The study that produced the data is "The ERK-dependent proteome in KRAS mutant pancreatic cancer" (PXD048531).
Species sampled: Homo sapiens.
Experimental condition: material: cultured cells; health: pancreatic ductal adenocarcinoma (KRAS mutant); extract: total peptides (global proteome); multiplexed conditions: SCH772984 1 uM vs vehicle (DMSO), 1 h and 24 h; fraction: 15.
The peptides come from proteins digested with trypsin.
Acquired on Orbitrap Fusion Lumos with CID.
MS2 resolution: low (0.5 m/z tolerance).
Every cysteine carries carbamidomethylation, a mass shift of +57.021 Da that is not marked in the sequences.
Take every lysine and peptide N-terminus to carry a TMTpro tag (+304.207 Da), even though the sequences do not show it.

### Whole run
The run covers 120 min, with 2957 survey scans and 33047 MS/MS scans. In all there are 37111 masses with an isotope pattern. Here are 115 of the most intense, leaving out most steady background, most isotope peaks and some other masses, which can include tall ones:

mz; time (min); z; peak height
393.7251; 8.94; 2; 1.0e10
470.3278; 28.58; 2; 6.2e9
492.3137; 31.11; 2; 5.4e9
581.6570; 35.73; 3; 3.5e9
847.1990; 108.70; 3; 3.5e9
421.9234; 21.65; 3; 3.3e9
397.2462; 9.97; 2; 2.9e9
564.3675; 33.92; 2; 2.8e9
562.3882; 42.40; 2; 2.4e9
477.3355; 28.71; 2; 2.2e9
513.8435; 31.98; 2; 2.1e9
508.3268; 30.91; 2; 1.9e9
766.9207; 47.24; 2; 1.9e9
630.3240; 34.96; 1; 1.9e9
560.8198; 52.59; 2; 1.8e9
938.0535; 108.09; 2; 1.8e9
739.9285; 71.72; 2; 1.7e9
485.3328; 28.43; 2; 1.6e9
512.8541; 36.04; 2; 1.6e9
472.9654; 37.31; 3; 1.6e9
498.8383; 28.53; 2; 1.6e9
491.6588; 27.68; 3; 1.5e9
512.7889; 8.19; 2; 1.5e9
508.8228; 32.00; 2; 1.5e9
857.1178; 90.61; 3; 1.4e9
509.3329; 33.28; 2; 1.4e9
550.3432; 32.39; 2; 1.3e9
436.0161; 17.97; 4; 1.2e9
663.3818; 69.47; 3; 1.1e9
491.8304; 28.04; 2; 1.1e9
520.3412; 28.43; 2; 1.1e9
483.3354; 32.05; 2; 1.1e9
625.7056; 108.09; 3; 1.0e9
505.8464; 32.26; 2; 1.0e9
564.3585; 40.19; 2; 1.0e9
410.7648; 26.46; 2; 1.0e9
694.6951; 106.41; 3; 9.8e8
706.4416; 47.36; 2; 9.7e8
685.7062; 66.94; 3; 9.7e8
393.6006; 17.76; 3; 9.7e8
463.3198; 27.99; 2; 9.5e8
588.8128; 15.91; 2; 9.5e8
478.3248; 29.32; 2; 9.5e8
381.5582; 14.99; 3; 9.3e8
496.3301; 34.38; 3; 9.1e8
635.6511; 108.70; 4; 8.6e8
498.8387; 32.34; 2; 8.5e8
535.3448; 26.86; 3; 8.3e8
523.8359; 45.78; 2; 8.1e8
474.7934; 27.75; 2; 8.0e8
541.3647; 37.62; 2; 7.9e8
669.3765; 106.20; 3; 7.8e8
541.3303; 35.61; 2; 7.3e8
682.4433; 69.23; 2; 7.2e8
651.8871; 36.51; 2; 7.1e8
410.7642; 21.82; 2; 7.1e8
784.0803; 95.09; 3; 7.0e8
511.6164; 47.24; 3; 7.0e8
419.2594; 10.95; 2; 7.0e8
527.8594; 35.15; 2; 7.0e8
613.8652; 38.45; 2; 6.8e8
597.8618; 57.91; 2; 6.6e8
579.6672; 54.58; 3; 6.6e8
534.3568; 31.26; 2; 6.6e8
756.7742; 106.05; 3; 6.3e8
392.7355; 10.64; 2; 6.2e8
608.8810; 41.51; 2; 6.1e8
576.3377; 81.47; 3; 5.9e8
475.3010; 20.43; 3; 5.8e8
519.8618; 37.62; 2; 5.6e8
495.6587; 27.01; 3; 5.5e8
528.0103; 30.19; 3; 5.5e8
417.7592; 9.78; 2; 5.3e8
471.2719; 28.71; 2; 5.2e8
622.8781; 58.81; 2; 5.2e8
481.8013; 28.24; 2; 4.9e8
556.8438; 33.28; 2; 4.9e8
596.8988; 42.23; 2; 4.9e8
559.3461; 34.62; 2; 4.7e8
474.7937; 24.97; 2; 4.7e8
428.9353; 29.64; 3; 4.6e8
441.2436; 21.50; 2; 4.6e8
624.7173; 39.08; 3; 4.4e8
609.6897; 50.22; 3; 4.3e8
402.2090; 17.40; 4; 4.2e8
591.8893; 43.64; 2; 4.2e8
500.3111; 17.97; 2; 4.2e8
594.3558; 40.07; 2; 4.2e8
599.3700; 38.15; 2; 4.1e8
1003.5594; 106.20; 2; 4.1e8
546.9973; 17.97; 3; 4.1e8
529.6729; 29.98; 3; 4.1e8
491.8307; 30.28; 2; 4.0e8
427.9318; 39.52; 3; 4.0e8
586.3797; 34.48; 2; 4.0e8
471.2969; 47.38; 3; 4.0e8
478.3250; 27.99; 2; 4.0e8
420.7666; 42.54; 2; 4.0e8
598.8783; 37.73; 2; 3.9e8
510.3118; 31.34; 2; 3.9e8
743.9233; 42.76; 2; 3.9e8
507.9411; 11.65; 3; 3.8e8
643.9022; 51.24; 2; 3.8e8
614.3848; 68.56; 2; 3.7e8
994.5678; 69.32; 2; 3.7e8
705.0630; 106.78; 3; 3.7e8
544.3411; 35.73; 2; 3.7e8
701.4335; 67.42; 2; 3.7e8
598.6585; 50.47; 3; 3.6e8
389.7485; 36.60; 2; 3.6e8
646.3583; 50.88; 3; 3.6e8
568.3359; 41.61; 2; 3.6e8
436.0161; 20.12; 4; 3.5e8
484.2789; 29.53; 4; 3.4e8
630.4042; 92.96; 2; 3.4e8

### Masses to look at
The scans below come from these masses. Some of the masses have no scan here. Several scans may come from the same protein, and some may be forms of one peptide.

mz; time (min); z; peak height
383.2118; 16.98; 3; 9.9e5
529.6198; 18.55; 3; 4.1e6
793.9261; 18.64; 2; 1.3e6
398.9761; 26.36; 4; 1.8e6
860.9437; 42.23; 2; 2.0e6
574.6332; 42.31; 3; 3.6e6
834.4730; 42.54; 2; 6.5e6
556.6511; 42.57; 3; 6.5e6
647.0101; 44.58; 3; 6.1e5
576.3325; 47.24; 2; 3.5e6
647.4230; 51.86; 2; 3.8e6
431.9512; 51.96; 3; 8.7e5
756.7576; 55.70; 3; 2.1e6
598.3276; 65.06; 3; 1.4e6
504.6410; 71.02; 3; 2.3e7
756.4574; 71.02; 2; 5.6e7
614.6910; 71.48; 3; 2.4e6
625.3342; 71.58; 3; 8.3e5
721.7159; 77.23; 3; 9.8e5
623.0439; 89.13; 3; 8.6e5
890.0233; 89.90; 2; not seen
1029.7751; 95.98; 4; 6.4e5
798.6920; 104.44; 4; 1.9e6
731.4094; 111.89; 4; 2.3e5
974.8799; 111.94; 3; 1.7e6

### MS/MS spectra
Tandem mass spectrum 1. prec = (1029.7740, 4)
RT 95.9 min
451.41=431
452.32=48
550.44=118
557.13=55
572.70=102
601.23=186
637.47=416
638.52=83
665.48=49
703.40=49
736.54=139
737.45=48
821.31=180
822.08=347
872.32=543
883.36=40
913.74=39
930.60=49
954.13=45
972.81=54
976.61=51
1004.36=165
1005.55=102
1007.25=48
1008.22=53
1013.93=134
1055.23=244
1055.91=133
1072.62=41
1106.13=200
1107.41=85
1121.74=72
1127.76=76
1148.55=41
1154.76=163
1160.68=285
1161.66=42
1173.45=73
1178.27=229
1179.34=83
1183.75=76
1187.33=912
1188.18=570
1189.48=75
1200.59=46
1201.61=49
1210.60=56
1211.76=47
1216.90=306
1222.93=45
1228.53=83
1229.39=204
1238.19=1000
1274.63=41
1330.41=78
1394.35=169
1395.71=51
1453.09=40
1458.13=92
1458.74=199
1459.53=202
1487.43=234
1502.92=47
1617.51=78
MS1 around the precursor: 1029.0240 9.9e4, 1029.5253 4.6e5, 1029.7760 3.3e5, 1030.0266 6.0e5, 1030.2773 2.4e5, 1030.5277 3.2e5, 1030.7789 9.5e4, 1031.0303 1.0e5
Peak labels: y1 451.41, y1 M+1 452.32, y2 550.44, y7 2+ 572.70, y8 2+ 601.23, y3 637.47, y3 M+1 638.52, y9 2+ 665.48, b4 703.40, y4 736.54, y4 M+1 737.45, y13 2+ 872.32, y15 2+ 1004.36, b18 2+ 1055.23, b20-H2O 2+ 1178.27, b20 2+ 1187.33, y8 1200.59, b25 2+ 1458.13
Peptide call: GLVEPVNVVDN[Deamidated]GDGTHTVTYTPSQEGPYM[Oxidation]VSVK at M+1 [fairly high, 85%]; alternatively something unlisted [very low, 15%]

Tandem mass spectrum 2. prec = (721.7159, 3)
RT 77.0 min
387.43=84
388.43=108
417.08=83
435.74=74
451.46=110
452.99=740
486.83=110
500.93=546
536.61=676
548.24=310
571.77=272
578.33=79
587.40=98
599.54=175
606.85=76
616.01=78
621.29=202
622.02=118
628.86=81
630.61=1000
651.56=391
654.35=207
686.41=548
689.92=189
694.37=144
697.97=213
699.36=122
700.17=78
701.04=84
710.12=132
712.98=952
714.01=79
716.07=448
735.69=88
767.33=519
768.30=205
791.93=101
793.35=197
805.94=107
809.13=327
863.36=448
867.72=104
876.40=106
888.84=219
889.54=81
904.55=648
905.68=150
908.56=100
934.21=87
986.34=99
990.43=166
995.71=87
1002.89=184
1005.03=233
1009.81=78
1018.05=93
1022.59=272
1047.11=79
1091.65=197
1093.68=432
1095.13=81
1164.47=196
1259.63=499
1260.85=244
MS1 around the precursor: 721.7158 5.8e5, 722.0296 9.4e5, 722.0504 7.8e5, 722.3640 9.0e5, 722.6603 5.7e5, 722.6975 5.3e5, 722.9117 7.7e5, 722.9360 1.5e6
Peak labels: y3 387.43, b5 2+ 452.99, b8-H2O 2+ 578.33, b8 2+ 587.40, y5 599.54, b9-H2O 2+ 606.85, b9 2+ 616.01, y12 2+ 630.61, b3 654.35, prec-H2O 3+ 716.07, b4 767.33, b4 M+1 768.30, y7 876.40, b14 2+ 888.84, b5 904.55, b5 M+1 905.68, y9 990.43, y10 1091.65, y12 1259.63
Peptide call: MAFIHPATGGYNPDLVR [high, 99%]

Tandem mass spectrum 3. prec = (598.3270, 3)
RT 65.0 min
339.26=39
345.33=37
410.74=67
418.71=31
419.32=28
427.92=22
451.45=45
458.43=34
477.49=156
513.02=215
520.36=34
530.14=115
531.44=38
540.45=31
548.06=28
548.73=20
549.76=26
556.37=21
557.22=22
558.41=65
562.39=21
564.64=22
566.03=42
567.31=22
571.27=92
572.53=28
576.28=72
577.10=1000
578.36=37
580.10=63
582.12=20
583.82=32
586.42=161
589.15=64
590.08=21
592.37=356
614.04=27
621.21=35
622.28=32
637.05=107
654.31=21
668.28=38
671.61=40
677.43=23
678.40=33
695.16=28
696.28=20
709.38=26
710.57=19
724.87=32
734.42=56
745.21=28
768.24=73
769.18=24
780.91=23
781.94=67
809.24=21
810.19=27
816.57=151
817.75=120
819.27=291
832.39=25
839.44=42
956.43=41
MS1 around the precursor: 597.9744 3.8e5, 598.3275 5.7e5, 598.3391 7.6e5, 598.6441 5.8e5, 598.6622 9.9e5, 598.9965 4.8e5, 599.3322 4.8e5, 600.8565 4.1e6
Peak labels: y3 345.33, y4 458.43, b2 531.44, prec-H2O 3+ 592.37, b3 678.40, y6 709.38, b5 956.43
Peptide call: IIM[Oxidation]YDQNHLLGR [fairly high, 95%]

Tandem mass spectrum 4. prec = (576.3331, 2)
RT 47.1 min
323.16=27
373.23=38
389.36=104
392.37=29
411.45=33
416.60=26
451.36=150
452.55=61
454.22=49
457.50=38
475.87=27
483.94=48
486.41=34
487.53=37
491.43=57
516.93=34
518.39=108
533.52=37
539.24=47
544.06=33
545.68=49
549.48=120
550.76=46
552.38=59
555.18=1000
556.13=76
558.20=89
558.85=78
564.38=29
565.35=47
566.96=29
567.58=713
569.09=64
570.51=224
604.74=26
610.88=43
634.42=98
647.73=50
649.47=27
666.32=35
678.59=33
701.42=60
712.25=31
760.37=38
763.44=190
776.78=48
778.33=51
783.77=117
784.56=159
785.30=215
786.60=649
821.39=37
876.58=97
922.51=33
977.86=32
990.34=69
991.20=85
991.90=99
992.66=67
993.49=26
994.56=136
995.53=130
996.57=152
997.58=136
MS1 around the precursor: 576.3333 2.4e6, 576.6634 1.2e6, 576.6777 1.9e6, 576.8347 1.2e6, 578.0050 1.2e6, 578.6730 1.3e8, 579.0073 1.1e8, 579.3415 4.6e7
Peak labels: y3 389.36, b1 392.37, y4 518.39, prec-H2O 2+ 567.58, b3 634.42, b4 763.44, b5 876.58
Peptide call: SLEELTR [high, 98%]

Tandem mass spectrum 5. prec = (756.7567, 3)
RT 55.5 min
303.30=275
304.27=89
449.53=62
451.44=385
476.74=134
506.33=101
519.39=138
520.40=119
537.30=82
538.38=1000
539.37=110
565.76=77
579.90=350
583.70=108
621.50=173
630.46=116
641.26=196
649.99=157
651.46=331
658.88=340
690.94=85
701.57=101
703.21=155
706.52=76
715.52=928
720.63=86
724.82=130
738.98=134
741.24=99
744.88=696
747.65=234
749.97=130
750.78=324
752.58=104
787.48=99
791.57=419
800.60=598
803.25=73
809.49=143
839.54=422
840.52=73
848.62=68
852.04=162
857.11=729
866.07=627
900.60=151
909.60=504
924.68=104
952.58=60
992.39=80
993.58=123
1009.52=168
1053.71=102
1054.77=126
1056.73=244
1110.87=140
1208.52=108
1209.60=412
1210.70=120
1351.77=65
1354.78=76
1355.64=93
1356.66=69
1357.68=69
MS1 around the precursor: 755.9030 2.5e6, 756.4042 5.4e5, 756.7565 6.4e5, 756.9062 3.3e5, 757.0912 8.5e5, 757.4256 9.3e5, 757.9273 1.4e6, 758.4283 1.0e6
Peak labels: b5 2+ 449.53, y1 451.44, b6 2+ 506.33, y2 538.38, y2 M+1 539.37, b7 2+ 579.90, b8-H2O 2+ 621.50, b8 2+ 630.46, b3 641.26, b9-H2O 2+ 649.99, y3 651.46, b9 2+ 658.88, b10-H2O 2+ 706.52, b10 2+ 715.52, y4 752.58, b12-H2O 2+ 800.60, b12 2+ 809.49, y5 839.54, y5 M+1 840.52, b13-H2O 2+ 857.11, b13 2+ 866.07, b14-H2O 2+ 900.60, b14 2+ 909.60, y6 952.58, b6-H2O 993.58, y7 1009.52, y8 1110.87, y10-NH3 1354.78
Peptide call: AQHQQNFTGLSTLSK [high, 99%]

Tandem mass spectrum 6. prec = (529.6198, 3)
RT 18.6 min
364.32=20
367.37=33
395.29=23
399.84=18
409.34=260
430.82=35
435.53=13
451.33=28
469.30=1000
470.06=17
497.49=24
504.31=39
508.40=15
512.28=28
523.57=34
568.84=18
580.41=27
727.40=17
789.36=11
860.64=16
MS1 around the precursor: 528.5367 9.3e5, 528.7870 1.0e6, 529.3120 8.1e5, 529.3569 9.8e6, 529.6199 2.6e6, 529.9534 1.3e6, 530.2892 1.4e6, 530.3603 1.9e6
Peak labels: b6 2+ 395.29, b7 2+ 430.82, y1 451.33, b8 2+ 504.31, y2 580.41, y3 727.40
Peptide call: NNGGAAAM[Oxidation]EK [fairly high, 90%]

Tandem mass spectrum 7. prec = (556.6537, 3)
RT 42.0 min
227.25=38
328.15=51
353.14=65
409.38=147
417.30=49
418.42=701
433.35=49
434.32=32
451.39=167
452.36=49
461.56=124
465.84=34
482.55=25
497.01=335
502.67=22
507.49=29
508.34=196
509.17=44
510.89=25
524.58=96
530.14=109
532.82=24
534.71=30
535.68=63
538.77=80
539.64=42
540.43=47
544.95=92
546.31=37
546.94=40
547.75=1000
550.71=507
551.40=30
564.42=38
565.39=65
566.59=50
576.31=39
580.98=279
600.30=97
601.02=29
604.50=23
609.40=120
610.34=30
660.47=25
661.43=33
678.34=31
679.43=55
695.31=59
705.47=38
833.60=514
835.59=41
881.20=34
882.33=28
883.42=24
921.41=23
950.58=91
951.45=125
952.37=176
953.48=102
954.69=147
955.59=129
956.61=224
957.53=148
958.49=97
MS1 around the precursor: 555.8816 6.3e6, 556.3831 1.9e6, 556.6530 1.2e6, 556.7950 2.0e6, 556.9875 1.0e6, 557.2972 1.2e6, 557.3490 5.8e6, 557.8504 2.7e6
Peak labels: y5-H2O 2+ 409.38, b5 2+ 417.30, y5 2+ 418.42, y1-H2O 433.35, y1 451.39, y1 M+1 452.36, b6 2+ 465.84, y6 2+ 482.55, y2 508.34, y2 M+1 509.17, b7 2+ 530.14, y7 2+ 546.94, prec-H2O 3+ 550.71, b3 576.31, b8 2+ 580.98, b9-H2O 2+ 600.30, y3 609.40, y3 M+1 610.34, b4 705.47, b5 833.60, y5 835.59
Peptide call: SALEQPETGK [high, 99%]

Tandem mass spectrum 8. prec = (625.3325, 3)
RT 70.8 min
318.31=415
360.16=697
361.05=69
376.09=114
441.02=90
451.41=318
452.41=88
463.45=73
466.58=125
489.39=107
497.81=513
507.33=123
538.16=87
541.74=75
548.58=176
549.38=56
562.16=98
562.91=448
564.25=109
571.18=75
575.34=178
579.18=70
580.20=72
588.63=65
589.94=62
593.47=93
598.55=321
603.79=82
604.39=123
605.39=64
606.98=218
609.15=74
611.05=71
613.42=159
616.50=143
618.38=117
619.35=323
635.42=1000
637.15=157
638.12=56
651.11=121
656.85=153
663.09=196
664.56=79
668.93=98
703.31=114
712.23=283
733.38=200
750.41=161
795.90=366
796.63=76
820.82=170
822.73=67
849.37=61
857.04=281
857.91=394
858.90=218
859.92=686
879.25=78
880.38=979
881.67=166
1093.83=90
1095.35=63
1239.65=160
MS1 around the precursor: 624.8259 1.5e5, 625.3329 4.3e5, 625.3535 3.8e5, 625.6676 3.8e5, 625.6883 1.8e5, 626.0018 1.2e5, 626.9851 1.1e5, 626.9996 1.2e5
Peak labels: y3 2+ 318.31, y1 451.41, y1 M+1 452.41, y6 2+ 497.81, b7 2+ 562.91, y7 2+ 571.18, b3 604.39, b3 M+1 605.39, y3-NH3 618.38, prec-H2O 3+ 619.35, y3 635.42, b9 2+ 668.93, b10-H2O 2+ 703.31, b10 2+ 712.23, b4 733.38, y4 750.41, b5 880.38, b8 1239.65
Peptide call: ADIEM[Oxidation]PFDPSK [fairly high, 95%]

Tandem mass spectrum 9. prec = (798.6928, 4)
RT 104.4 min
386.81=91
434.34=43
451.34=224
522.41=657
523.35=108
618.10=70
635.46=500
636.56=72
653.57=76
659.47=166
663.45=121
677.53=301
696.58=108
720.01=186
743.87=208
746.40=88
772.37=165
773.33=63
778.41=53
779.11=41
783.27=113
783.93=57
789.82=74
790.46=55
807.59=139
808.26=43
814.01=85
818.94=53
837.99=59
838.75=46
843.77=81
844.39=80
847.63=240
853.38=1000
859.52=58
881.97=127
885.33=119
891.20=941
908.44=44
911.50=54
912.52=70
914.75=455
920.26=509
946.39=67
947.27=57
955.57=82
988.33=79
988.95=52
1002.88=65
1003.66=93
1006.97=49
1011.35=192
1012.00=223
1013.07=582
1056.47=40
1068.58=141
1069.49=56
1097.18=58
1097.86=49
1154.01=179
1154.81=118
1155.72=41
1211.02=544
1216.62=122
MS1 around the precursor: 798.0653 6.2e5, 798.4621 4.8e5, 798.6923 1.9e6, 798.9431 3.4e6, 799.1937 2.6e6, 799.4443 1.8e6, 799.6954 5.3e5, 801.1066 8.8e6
Peak labels: y4 2+ 386.81, y1 451.34, y2 522.41, y2 M+1 523.35, y3 635.46, y3 M+1 636.56, y15 3+ 659.47, b9 2+ 677.53, b4 746.40, b11 2+ 783.27, y12 2+ 814.01, b12 2+ 818.94, b20 3+ 853.38, b5 859.52, b22 3+ 914.75, y14 2+ 920.26, b14 2+ or b6-H2O 955.57, b15 2+ 1012.00, b16 2+ 1068.58, b17 2+ 1097.18, b18 2+ 1154.01, b19 2+ 1211.02, b8 1216.62
Peptide call: EALQINQDHPDAWSLIGNLHLAK [high, 99%]

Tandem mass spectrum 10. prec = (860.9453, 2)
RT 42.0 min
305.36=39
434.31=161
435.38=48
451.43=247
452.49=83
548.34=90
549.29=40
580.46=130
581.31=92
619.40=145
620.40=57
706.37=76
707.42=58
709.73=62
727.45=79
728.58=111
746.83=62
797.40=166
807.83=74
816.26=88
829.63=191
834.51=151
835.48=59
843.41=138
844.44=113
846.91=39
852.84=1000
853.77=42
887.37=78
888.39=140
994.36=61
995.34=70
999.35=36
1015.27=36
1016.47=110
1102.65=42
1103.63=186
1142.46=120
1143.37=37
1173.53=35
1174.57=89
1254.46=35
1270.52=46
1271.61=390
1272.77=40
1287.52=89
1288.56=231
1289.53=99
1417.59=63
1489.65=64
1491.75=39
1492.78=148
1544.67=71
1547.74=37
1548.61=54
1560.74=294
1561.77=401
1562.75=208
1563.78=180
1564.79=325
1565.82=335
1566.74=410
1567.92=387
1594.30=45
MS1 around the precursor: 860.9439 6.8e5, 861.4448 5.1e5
Peak labels: b1 434.31, b1 M+1 435.38, y1 451.43, y1 M+1 452.49, b2 548.34, b2 M+1 549.29, y2 580.46, b3 619.40, b3 M+1 620.40, b4 706.37, y3 727.45, b5 834.51, b5 M+1 835.48, prec-NH3 2+ 852.84, y6 1102.65, y7 1173.53, b8 1270.52
Peptide call: ENASQCFEK [high, 99%]

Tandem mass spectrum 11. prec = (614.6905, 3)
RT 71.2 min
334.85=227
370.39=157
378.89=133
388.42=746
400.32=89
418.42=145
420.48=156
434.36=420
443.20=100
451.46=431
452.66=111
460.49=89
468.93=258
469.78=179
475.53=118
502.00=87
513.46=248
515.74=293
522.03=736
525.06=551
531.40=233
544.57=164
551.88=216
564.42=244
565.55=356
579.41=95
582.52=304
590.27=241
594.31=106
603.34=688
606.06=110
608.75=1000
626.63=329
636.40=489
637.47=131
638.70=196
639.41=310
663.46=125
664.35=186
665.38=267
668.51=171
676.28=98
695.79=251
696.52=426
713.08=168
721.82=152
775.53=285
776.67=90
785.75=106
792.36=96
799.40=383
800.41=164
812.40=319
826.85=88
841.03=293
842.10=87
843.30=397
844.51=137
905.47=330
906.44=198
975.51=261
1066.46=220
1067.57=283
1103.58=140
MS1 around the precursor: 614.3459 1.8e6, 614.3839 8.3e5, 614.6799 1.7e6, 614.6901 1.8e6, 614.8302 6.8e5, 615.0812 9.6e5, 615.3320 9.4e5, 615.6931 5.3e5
Peak labels: b3 2+ 334.85, b4 2+ 370.39, y3 400.32, b1 418.42, b5 2+ 434.36, y4 or b2-H2O 513.46, b6 2+ 515.74, b2 531.40, b7 2+ 544.57, y5 626.63, b9 2+ 665.38, b3 668.51, y12 2+ or b10-H2O 2+ 713.08, b10 2+ 721.82, y7 812.40, y8 975.51, y9 1103.58
Peptide call: LLHAQYGELIQPR [high, 99%]

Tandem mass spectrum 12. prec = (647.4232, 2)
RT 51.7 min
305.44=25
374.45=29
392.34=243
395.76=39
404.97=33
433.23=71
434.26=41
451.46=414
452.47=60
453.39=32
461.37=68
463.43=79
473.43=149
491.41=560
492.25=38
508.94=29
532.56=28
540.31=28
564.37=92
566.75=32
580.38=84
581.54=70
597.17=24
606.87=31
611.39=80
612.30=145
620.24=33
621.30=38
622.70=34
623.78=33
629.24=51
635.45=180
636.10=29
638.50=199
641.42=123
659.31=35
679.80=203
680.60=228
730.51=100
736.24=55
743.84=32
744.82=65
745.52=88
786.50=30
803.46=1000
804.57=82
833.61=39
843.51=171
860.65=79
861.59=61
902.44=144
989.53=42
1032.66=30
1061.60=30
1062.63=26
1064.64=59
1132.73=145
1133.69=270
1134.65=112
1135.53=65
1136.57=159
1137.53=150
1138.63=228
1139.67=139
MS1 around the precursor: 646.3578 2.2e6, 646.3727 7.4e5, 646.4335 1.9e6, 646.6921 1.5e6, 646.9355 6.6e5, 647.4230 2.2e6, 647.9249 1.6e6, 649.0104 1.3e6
Peak labels: b1 392.34, y1-H2O 433.23, y1 451.46, y1 M+1 452.47, a2 463.43, b2-H2O 473.43, b2 491.41, b2 M+1 492.25, y2 564.37, y3 635.45, prec-H2O 2+ 638.50, b4-H2O 641.42, b4 659.31, b5 730.51, y5-NH3 786.50, y5 803.46, y5 M+1 804.57, b6 843.51, y6 902.44
Peptide call: SVPAALK [fairly high, 95%]

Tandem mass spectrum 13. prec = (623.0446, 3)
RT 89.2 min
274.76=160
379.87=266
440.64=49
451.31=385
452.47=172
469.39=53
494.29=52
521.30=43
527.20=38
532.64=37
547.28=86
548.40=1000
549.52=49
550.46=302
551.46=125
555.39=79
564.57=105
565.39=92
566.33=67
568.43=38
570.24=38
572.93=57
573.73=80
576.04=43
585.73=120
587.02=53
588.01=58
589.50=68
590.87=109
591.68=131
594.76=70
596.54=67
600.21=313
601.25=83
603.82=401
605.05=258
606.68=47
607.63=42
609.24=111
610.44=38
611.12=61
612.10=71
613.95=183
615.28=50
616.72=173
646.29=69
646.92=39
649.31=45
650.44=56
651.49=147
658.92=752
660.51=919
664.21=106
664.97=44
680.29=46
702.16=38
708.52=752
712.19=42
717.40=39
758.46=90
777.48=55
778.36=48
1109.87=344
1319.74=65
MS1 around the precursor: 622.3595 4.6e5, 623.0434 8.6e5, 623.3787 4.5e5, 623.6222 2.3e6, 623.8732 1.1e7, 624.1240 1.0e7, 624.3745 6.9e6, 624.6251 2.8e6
Peak labels: y2 2+ 274.76, y4 2+ 379.87, y1 451.31, b6 2+ 469.39, y7 2+ 494.29, y2 548.40, y2 M+1 549.52, b8 2+ 555.39, y8 2+ 576.04, b9 2+ 603.82, b10-H2O 2+ 651.49, b10 2+ 660.51, b4 717.40, y4 758.46, b8 1109.87, b10 1319.74
Peptide call: VLVTYGGDPIPK [high, 99%]

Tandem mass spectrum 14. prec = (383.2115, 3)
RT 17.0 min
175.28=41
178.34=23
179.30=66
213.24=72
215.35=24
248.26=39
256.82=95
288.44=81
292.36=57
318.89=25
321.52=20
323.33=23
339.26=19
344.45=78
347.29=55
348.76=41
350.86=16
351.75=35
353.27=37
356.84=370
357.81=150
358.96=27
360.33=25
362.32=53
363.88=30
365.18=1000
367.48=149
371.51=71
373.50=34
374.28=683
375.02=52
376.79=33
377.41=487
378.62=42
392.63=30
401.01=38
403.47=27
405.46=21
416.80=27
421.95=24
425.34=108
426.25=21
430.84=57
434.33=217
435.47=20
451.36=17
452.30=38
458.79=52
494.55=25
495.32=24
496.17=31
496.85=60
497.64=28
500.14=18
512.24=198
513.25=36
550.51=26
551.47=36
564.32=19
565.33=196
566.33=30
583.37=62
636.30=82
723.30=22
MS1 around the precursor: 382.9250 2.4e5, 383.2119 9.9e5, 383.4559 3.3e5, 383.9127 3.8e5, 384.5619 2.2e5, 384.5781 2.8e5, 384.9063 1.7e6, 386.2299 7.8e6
Peak labels: y4 2+ 256.82, y2 288.44, prec-H2O 3+ 377.41, y3 425.34, y3 M+1 426.25, b1 434.33, b1 M+1 435.47, y4 512.24, y4 M+1 513.25, b2 565.33, y5 583.37, b3 636.30
Peptide call: EMASHLR [high, 99%]

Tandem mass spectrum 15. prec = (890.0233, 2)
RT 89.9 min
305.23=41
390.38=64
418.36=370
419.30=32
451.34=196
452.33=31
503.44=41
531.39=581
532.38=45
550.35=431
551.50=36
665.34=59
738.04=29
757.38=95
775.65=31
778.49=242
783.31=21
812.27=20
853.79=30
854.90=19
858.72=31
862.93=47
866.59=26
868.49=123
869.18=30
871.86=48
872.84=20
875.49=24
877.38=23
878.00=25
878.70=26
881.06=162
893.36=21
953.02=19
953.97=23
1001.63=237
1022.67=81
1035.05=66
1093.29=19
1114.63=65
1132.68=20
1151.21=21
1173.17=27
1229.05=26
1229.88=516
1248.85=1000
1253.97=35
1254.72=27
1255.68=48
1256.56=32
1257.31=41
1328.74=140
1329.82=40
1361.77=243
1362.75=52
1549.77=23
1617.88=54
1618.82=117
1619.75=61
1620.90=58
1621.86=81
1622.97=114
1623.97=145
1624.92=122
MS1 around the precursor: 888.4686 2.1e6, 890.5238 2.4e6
Peak labels: a1 390.38, b1 418.36, b1 M+1 419.30, y1 451.34, y1 M+1 452.33, a2 503.44, b2 531.39, y2 550.35, y2 M+1 551.50, y3 665.34, b4 757.38, y4 778.49, b5-H2O 868.49, y5-H2O 875.49, prec-H2O 2+ 881.06, b6 1001.63, y6 1022.67, b7 1114.63, y8 1248.85, b9 1328.74, b9 M+1 1329.82, y9 1361.77, y9 M+1 1362.75
Peptide call: LLPEEDLDVK [high, 99%]

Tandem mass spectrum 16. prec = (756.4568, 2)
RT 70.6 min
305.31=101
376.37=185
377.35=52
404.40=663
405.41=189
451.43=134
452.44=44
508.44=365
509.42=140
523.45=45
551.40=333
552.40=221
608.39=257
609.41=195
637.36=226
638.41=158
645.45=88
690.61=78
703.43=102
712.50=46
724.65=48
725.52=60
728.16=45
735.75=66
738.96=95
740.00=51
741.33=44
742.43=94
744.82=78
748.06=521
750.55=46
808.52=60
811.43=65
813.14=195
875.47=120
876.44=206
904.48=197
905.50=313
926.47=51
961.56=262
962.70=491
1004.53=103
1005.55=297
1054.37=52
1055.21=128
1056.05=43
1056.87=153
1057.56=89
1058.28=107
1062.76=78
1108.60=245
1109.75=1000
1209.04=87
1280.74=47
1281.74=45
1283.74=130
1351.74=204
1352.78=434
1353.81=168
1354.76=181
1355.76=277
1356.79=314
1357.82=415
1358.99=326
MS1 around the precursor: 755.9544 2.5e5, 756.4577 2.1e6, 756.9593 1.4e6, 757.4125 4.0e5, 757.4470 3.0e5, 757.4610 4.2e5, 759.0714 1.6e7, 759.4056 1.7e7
Peak labels: a1 376.37, y5 2+ or b1 404.40, y1 451.43, y1 M+1 452.44, y2 508.44, y2 M+1 509.42, a2 523.45, b2 551.40, b3 608.39, y3 637.36, y4 750.55, b6 875.47, y6 904.48, y7 961.56, b7 1004.53, y8 1108.60
Peptide call: VFGPGIEGK [high, 99%]

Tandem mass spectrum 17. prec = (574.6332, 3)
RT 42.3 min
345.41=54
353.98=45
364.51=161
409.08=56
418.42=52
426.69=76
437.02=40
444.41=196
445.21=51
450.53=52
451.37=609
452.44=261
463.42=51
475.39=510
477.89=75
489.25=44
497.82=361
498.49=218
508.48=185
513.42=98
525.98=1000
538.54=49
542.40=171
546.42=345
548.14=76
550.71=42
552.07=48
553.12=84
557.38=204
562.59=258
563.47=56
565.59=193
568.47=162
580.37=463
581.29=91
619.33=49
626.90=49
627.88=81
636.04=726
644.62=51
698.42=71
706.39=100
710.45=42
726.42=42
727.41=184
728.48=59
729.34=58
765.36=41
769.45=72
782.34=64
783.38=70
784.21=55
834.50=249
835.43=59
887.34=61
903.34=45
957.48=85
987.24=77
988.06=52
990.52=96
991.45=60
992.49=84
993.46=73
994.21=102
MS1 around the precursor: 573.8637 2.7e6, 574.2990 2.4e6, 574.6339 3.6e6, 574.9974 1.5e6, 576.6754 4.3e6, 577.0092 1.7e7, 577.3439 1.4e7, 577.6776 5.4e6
Peak labels: y3 2+ 364.51, y4 2+ 444.41, y1 451.37, b6 2+ 497.82, y5 2+ 508.48, prec-H2O 3+ 568.47, y2 580.37, y2 M+1 581.29, b3 619.33, b8 2+ 636.04, b4 706.39, y3-NH3 710.45, y3 727.41, y3 M+1 728.48, b5 834.50, b5 M+1 835.43
Peptide call: ENASQCFEK at M+1 [high, 99%]

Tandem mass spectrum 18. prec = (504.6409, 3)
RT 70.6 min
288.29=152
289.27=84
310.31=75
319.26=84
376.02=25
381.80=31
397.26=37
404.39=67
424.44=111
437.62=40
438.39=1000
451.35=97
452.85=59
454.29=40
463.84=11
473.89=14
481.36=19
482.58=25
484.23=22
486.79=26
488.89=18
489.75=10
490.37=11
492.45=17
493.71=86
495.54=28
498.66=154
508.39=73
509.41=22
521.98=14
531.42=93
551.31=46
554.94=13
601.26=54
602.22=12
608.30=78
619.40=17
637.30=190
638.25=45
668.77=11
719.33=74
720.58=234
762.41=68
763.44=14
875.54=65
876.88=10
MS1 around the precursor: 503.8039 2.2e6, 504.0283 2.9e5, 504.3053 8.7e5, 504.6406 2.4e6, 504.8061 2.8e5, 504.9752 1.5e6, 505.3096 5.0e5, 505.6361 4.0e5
Same neutral mass as scan 16, in a different charge state and at about the same time. Recurring here: that scan's b2, b3, b6, y1, y2 and y3.
Peak labels: y3 2+ 319.26, y4 2+ 376.02, b5 2+ 381.80, b6 2+ 438.39, y1 451.35, y6 2+ 452.85, b7-H2O 2+ 493.71, prec-H2O 3+ 498.66, y2 508.39, y2 M+1 509.41, b8 2+ 531.42, b2 551.31, b3 608.30, y3 637.30, y3 M+1 638.25, b5 762.41, b5 M+1 763.44, b6 875.54
Peptide call: VFGPGIEGK [high, 99%]

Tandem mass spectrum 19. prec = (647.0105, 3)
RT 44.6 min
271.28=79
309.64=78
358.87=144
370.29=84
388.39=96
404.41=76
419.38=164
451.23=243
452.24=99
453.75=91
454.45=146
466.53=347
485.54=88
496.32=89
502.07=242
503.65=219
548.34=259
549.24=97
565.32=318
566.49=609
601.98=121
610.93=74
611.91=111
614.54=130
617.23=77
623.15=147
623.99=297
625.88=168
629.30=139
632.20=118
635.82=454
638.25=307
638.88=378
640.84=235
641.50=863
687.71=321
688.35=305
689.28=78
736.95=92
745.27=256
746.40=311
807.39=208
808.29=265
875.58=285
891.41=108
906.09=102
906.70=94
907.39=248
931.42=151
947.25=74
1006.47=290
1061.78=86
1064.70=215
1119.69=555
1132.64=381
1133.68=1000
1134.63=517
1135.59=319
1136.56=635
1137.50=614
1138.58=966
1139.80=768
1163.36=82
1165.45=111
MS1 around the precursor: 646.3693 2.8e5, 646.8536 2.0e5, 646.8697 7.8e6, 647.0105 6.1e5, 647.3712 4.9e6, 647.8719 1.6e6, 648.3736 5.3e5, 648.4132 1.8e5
Peak labels: y1 451.23, y1 M+1 452.24, b6 2+ 466.53, b7 2+ 502.07, y2-NH3 548.34, y2-NH3 M+1 549.24, y2 565.32, b8 2+ 566.49, b9-H2O 2+ 614.54, b10 2+ 687.71, b11 2+ 745.27, y4 808.29, b6 931.42
Peptide call: HGGDLFAENENK [fairly high, 95%]

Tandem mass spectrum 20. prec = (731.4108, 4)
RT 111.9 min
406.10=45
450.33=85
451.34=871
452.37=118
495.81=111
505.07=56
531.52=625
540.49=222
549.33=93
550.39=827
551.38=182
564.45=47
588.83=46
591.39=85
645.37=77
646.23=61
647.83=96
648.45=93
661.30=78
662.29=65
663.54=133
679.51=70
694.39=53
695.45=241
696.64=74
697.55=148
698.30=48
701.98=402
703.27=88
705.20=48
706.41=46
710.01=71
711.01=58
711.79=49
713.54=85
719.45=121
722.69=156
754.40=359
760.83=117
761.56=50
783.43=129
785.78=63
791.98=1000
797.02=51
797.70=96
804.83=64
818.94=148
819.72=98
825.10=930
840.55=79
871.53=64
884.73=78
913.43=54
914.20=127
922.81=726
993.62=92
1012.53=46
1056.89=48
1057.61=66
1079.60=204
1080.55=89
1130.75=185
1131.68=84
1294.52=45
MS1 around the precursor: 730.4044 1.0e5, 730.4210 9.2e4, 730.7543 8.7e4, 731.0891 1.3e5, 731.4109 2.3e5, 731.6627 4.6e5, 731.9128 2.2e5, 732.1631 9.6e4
Peak labels: y1 451.34, y1 M+1 452.37, b7 2+ 540.49, y2 550.39, y2 M+1 551.38, y3 663.54, y9 2+ 679.51, b3 695.45, b3 M+1 696.64, b10 2+ 701.98, y10 2+ 760.83, b11 2+ 783.43, b12 2+ 840.55, y13 2+ 922.81, b7 1079.60, b7 M+1 1080.55, b17 2+ 1130.75
Peptide call: YNLPESAPLIYNSFAQFLVK [high, 99%]

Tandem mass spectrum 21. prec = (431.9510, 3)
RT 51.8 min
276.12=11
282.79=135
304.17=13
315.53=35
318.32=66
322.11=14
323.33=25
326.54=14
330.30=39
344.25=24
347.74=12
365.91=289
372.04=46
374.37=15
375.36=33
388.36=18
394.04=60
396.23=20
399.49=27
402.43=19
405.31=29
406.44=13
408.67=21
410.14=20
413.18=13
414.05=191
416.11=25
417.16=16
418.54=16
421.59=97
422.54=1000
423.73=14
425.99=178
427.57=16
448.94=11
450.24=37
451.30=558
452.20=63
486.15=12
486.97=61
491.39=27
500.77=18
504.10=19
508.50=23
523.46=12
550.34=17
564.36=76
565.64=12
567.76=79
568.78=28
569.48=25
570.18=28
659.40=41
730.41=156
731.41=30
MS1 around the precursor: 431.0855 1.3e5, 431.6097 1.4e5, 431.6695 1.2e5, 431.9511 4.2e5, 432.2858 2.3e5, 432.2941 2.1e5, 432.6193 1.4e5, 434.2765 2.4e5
The same neutral mass as scan 12, at another charge and at about the same time. Recurring here: that scan's b2, b4, b5, y1 and y2.
Peak labels: y2 2+ 282.79, b4 2+ 330.30, b5 2+ 365.91, b6 2+ 422.54, prec-H2O 3+ 425.99, y1 451.30, y1 M+1 452.20, b2 491.39, y2 564.36, b4 659.40, b5 730.41, b5 M+1 731.41
Peptide call: SVPAALK [high, 98%]

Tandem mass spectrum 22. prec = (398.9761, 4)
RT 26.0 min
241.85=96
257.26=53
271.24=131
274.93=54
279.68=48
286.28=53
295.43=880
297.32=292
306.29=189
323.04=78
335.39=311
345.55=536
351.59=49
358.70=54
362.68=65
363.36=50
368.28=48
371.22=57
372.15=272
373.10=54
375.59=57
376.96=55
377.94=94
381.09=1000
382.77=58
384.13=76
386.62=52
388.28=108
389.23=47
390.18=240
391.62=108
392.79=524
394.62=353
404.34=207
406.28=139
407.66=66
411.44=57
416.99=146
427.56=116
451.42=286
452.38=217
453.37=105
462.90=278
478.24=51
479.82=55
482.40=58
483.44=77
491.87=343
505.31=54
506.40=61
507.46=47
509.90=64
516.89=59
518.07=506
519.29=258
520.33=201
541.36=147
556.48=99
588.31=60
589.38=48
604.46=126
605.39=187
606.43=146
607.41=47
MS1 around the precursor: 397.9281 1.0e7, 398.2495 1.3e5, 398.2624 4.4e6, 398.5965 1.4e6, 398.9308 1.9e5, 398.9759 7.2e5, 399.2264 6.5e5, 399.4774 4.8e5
Peak labels: y5 2+ 306.29, b3 2+ 335.39, prec-H2O 4+ 394.62, b1 404.34, y7 2+ 406.28, b5 2+ 427.56, y8 2+ 462.90, y4 482.40, b6 2+ 491.87, b2 541.36, b7 2+ 556.48
Peptide call: VHQIAEEHGLR [high, 98%]

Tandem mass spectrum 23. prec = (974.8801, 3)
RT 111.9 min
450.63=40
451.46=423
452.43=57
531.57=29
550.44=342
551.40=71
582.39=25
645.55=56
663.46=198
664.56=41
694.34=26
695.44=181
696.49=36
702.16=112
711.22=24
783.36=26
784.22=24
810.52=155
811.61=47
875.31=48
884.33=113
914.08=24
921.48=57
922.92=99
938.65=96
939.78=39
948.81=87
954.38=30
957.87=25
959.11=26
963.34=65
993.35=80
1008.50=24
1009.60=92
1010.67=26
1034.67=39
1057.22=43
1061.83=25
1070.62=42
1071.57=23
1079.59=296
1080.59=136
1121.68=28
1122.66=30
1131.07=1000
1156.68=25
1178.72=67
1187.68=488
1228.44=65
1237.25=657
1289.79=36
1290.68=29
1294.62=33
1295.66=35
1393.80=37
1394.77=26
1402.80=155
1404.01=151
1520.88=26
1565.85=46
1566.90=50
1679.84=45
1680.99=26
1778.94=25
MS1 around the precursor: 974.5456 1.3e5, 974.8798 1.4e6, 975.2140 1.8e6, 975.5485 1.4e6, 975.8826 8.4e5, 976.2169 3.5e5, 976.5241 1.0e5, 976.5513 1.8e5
The same neutral mass as scan 20, at another charge and at about the same time. Shared peaks include that scan's b7, b10 2+, b11 2+, b17 2+, y1, y2, y3 and y13 2+.
Peak labels: y1 451.46, y1 M+1 452.43, y2 550.44, y2 M+1 551.40, b2 582.39, y3 663.46, y3 M+1 664.56, b3 695.44, b3 M+1 696.49, b10 2+ 702.16, b11 2+ 783.36, y4 810.52, y4 M+1 811.61, b13 2+ 884.33, b5 921.48, y13 2+ 922.92, y5 938.65, y5 M+1 939.78, b14-H2O 2+ 948.81, b6 1008.50, y6 1009.60, y6 M+1 1010.67, b7 1079.59, b7 M+1 1080.59, b17-H2O 2+ 1121.68, b17 2+ 1131.07, y7 1156.68, b9 1289.79, b9 M+1 1290.68, b10 1402.80, y10 1520.88, b11 1565.85, b11 M+1 1566.90, b12 1679.84, b12 M+1 1680.99
Peptide call: YNLPESAPLIYNSFAQFLVK [high, 99%]

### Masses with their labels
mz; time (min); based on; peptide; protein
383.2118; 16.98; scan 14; EMASHLR; PFN1
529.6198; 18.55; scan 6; NNGGAAAM[Oxidation]EK; PSAT1
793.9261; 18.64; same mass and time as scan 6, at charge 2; NNGGAAAM[Oxidation]EK; PSAT1
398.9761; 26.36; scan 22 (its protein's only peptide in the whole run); VHQIAEEHGLR; IGHMBP2 (rests on one peptide)
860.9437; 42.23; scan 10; ENASQCFEK; CTR9
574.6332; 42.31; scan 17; ENASQCFEK at M+1; CTR9
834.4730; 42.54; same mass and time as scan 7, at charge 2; SALEQPETGK; ZC3H4
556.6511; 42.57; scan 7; SALEQPETGK; ZC3H4
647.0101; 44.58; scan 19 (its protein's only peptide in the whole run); HGGDLFAENENK; ANKIB1 (rests on one peptide)
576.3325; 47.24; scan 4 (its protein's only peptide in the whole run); SLEELTR; LPCAT4 (rests on one peptide)
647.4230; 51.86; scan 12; SVPAALK; FNDC3A
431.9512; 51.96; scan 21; SVPAALK; FNDC3A
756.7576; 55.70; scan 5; AQHQQNFTGLSTLSK; SMG1
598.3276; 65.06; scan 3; IIM[Oxidation]YDQNHLLGR; CTR9
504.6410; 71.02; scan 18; VFGPGIEGK; FLNB
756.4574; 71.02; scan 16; VFGPGIEGK; FLNB
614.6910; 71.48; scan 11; LLHAQYGELIQPR; SMG1
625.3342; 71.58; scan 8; ADIEM[Oxidation]PFDPSK; FLNB
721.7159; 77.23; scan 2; MAFIHPATGGYNPDLVR; FLNB
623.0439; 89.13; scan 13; VLVTYGGDPIPK; FLNB
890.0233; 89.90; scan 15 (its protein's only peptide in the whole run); LLPEEDLDVK; BUB1B (rests on one peptide)
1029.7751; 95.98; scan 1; GLVEPVNVVDN[Deamidated]GDGTHTVTYTPSQEGPYM[Oxidation]VSVK at M+1; FLNB
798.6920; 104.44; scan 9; EALQINQDHPDAWSLIGNLHLAK; CTR9
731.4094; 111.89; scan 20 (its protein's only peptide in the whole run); YNLPESAPLIYNSFAQFLVK; NT5DC1 (rests on one peptide)
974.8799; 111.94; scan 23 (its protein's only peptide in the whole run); YNLPESAPLIYNSFAQFLVK; NT5DC1 (rests on one peptide)

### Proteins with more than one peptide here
- Scans 1, 2, 8, 13, 16 and 18: 5 peptides of Filamin-B (FLNB, O75369). These scans cover residues 633-649, 920-931, 1125-1135, 1233-1241 and 1464-1496 of its 2602 residues.
- Scans 3, 9, 10 and 17: 3 peptides of RNA polymerase-associated protein CTR9 homolog (CTR9, Q6PD62). These scans cover residues 123-134, 358-366 and 556-578 of its 1173 residues.
- Scans 5 and 11: 2 peptides of Serine/threonine-protein kinase SMG1 (SMG1, Q96Q15). These scans cover residues 1549-1563 and 2932-2944 of its 3661 residues.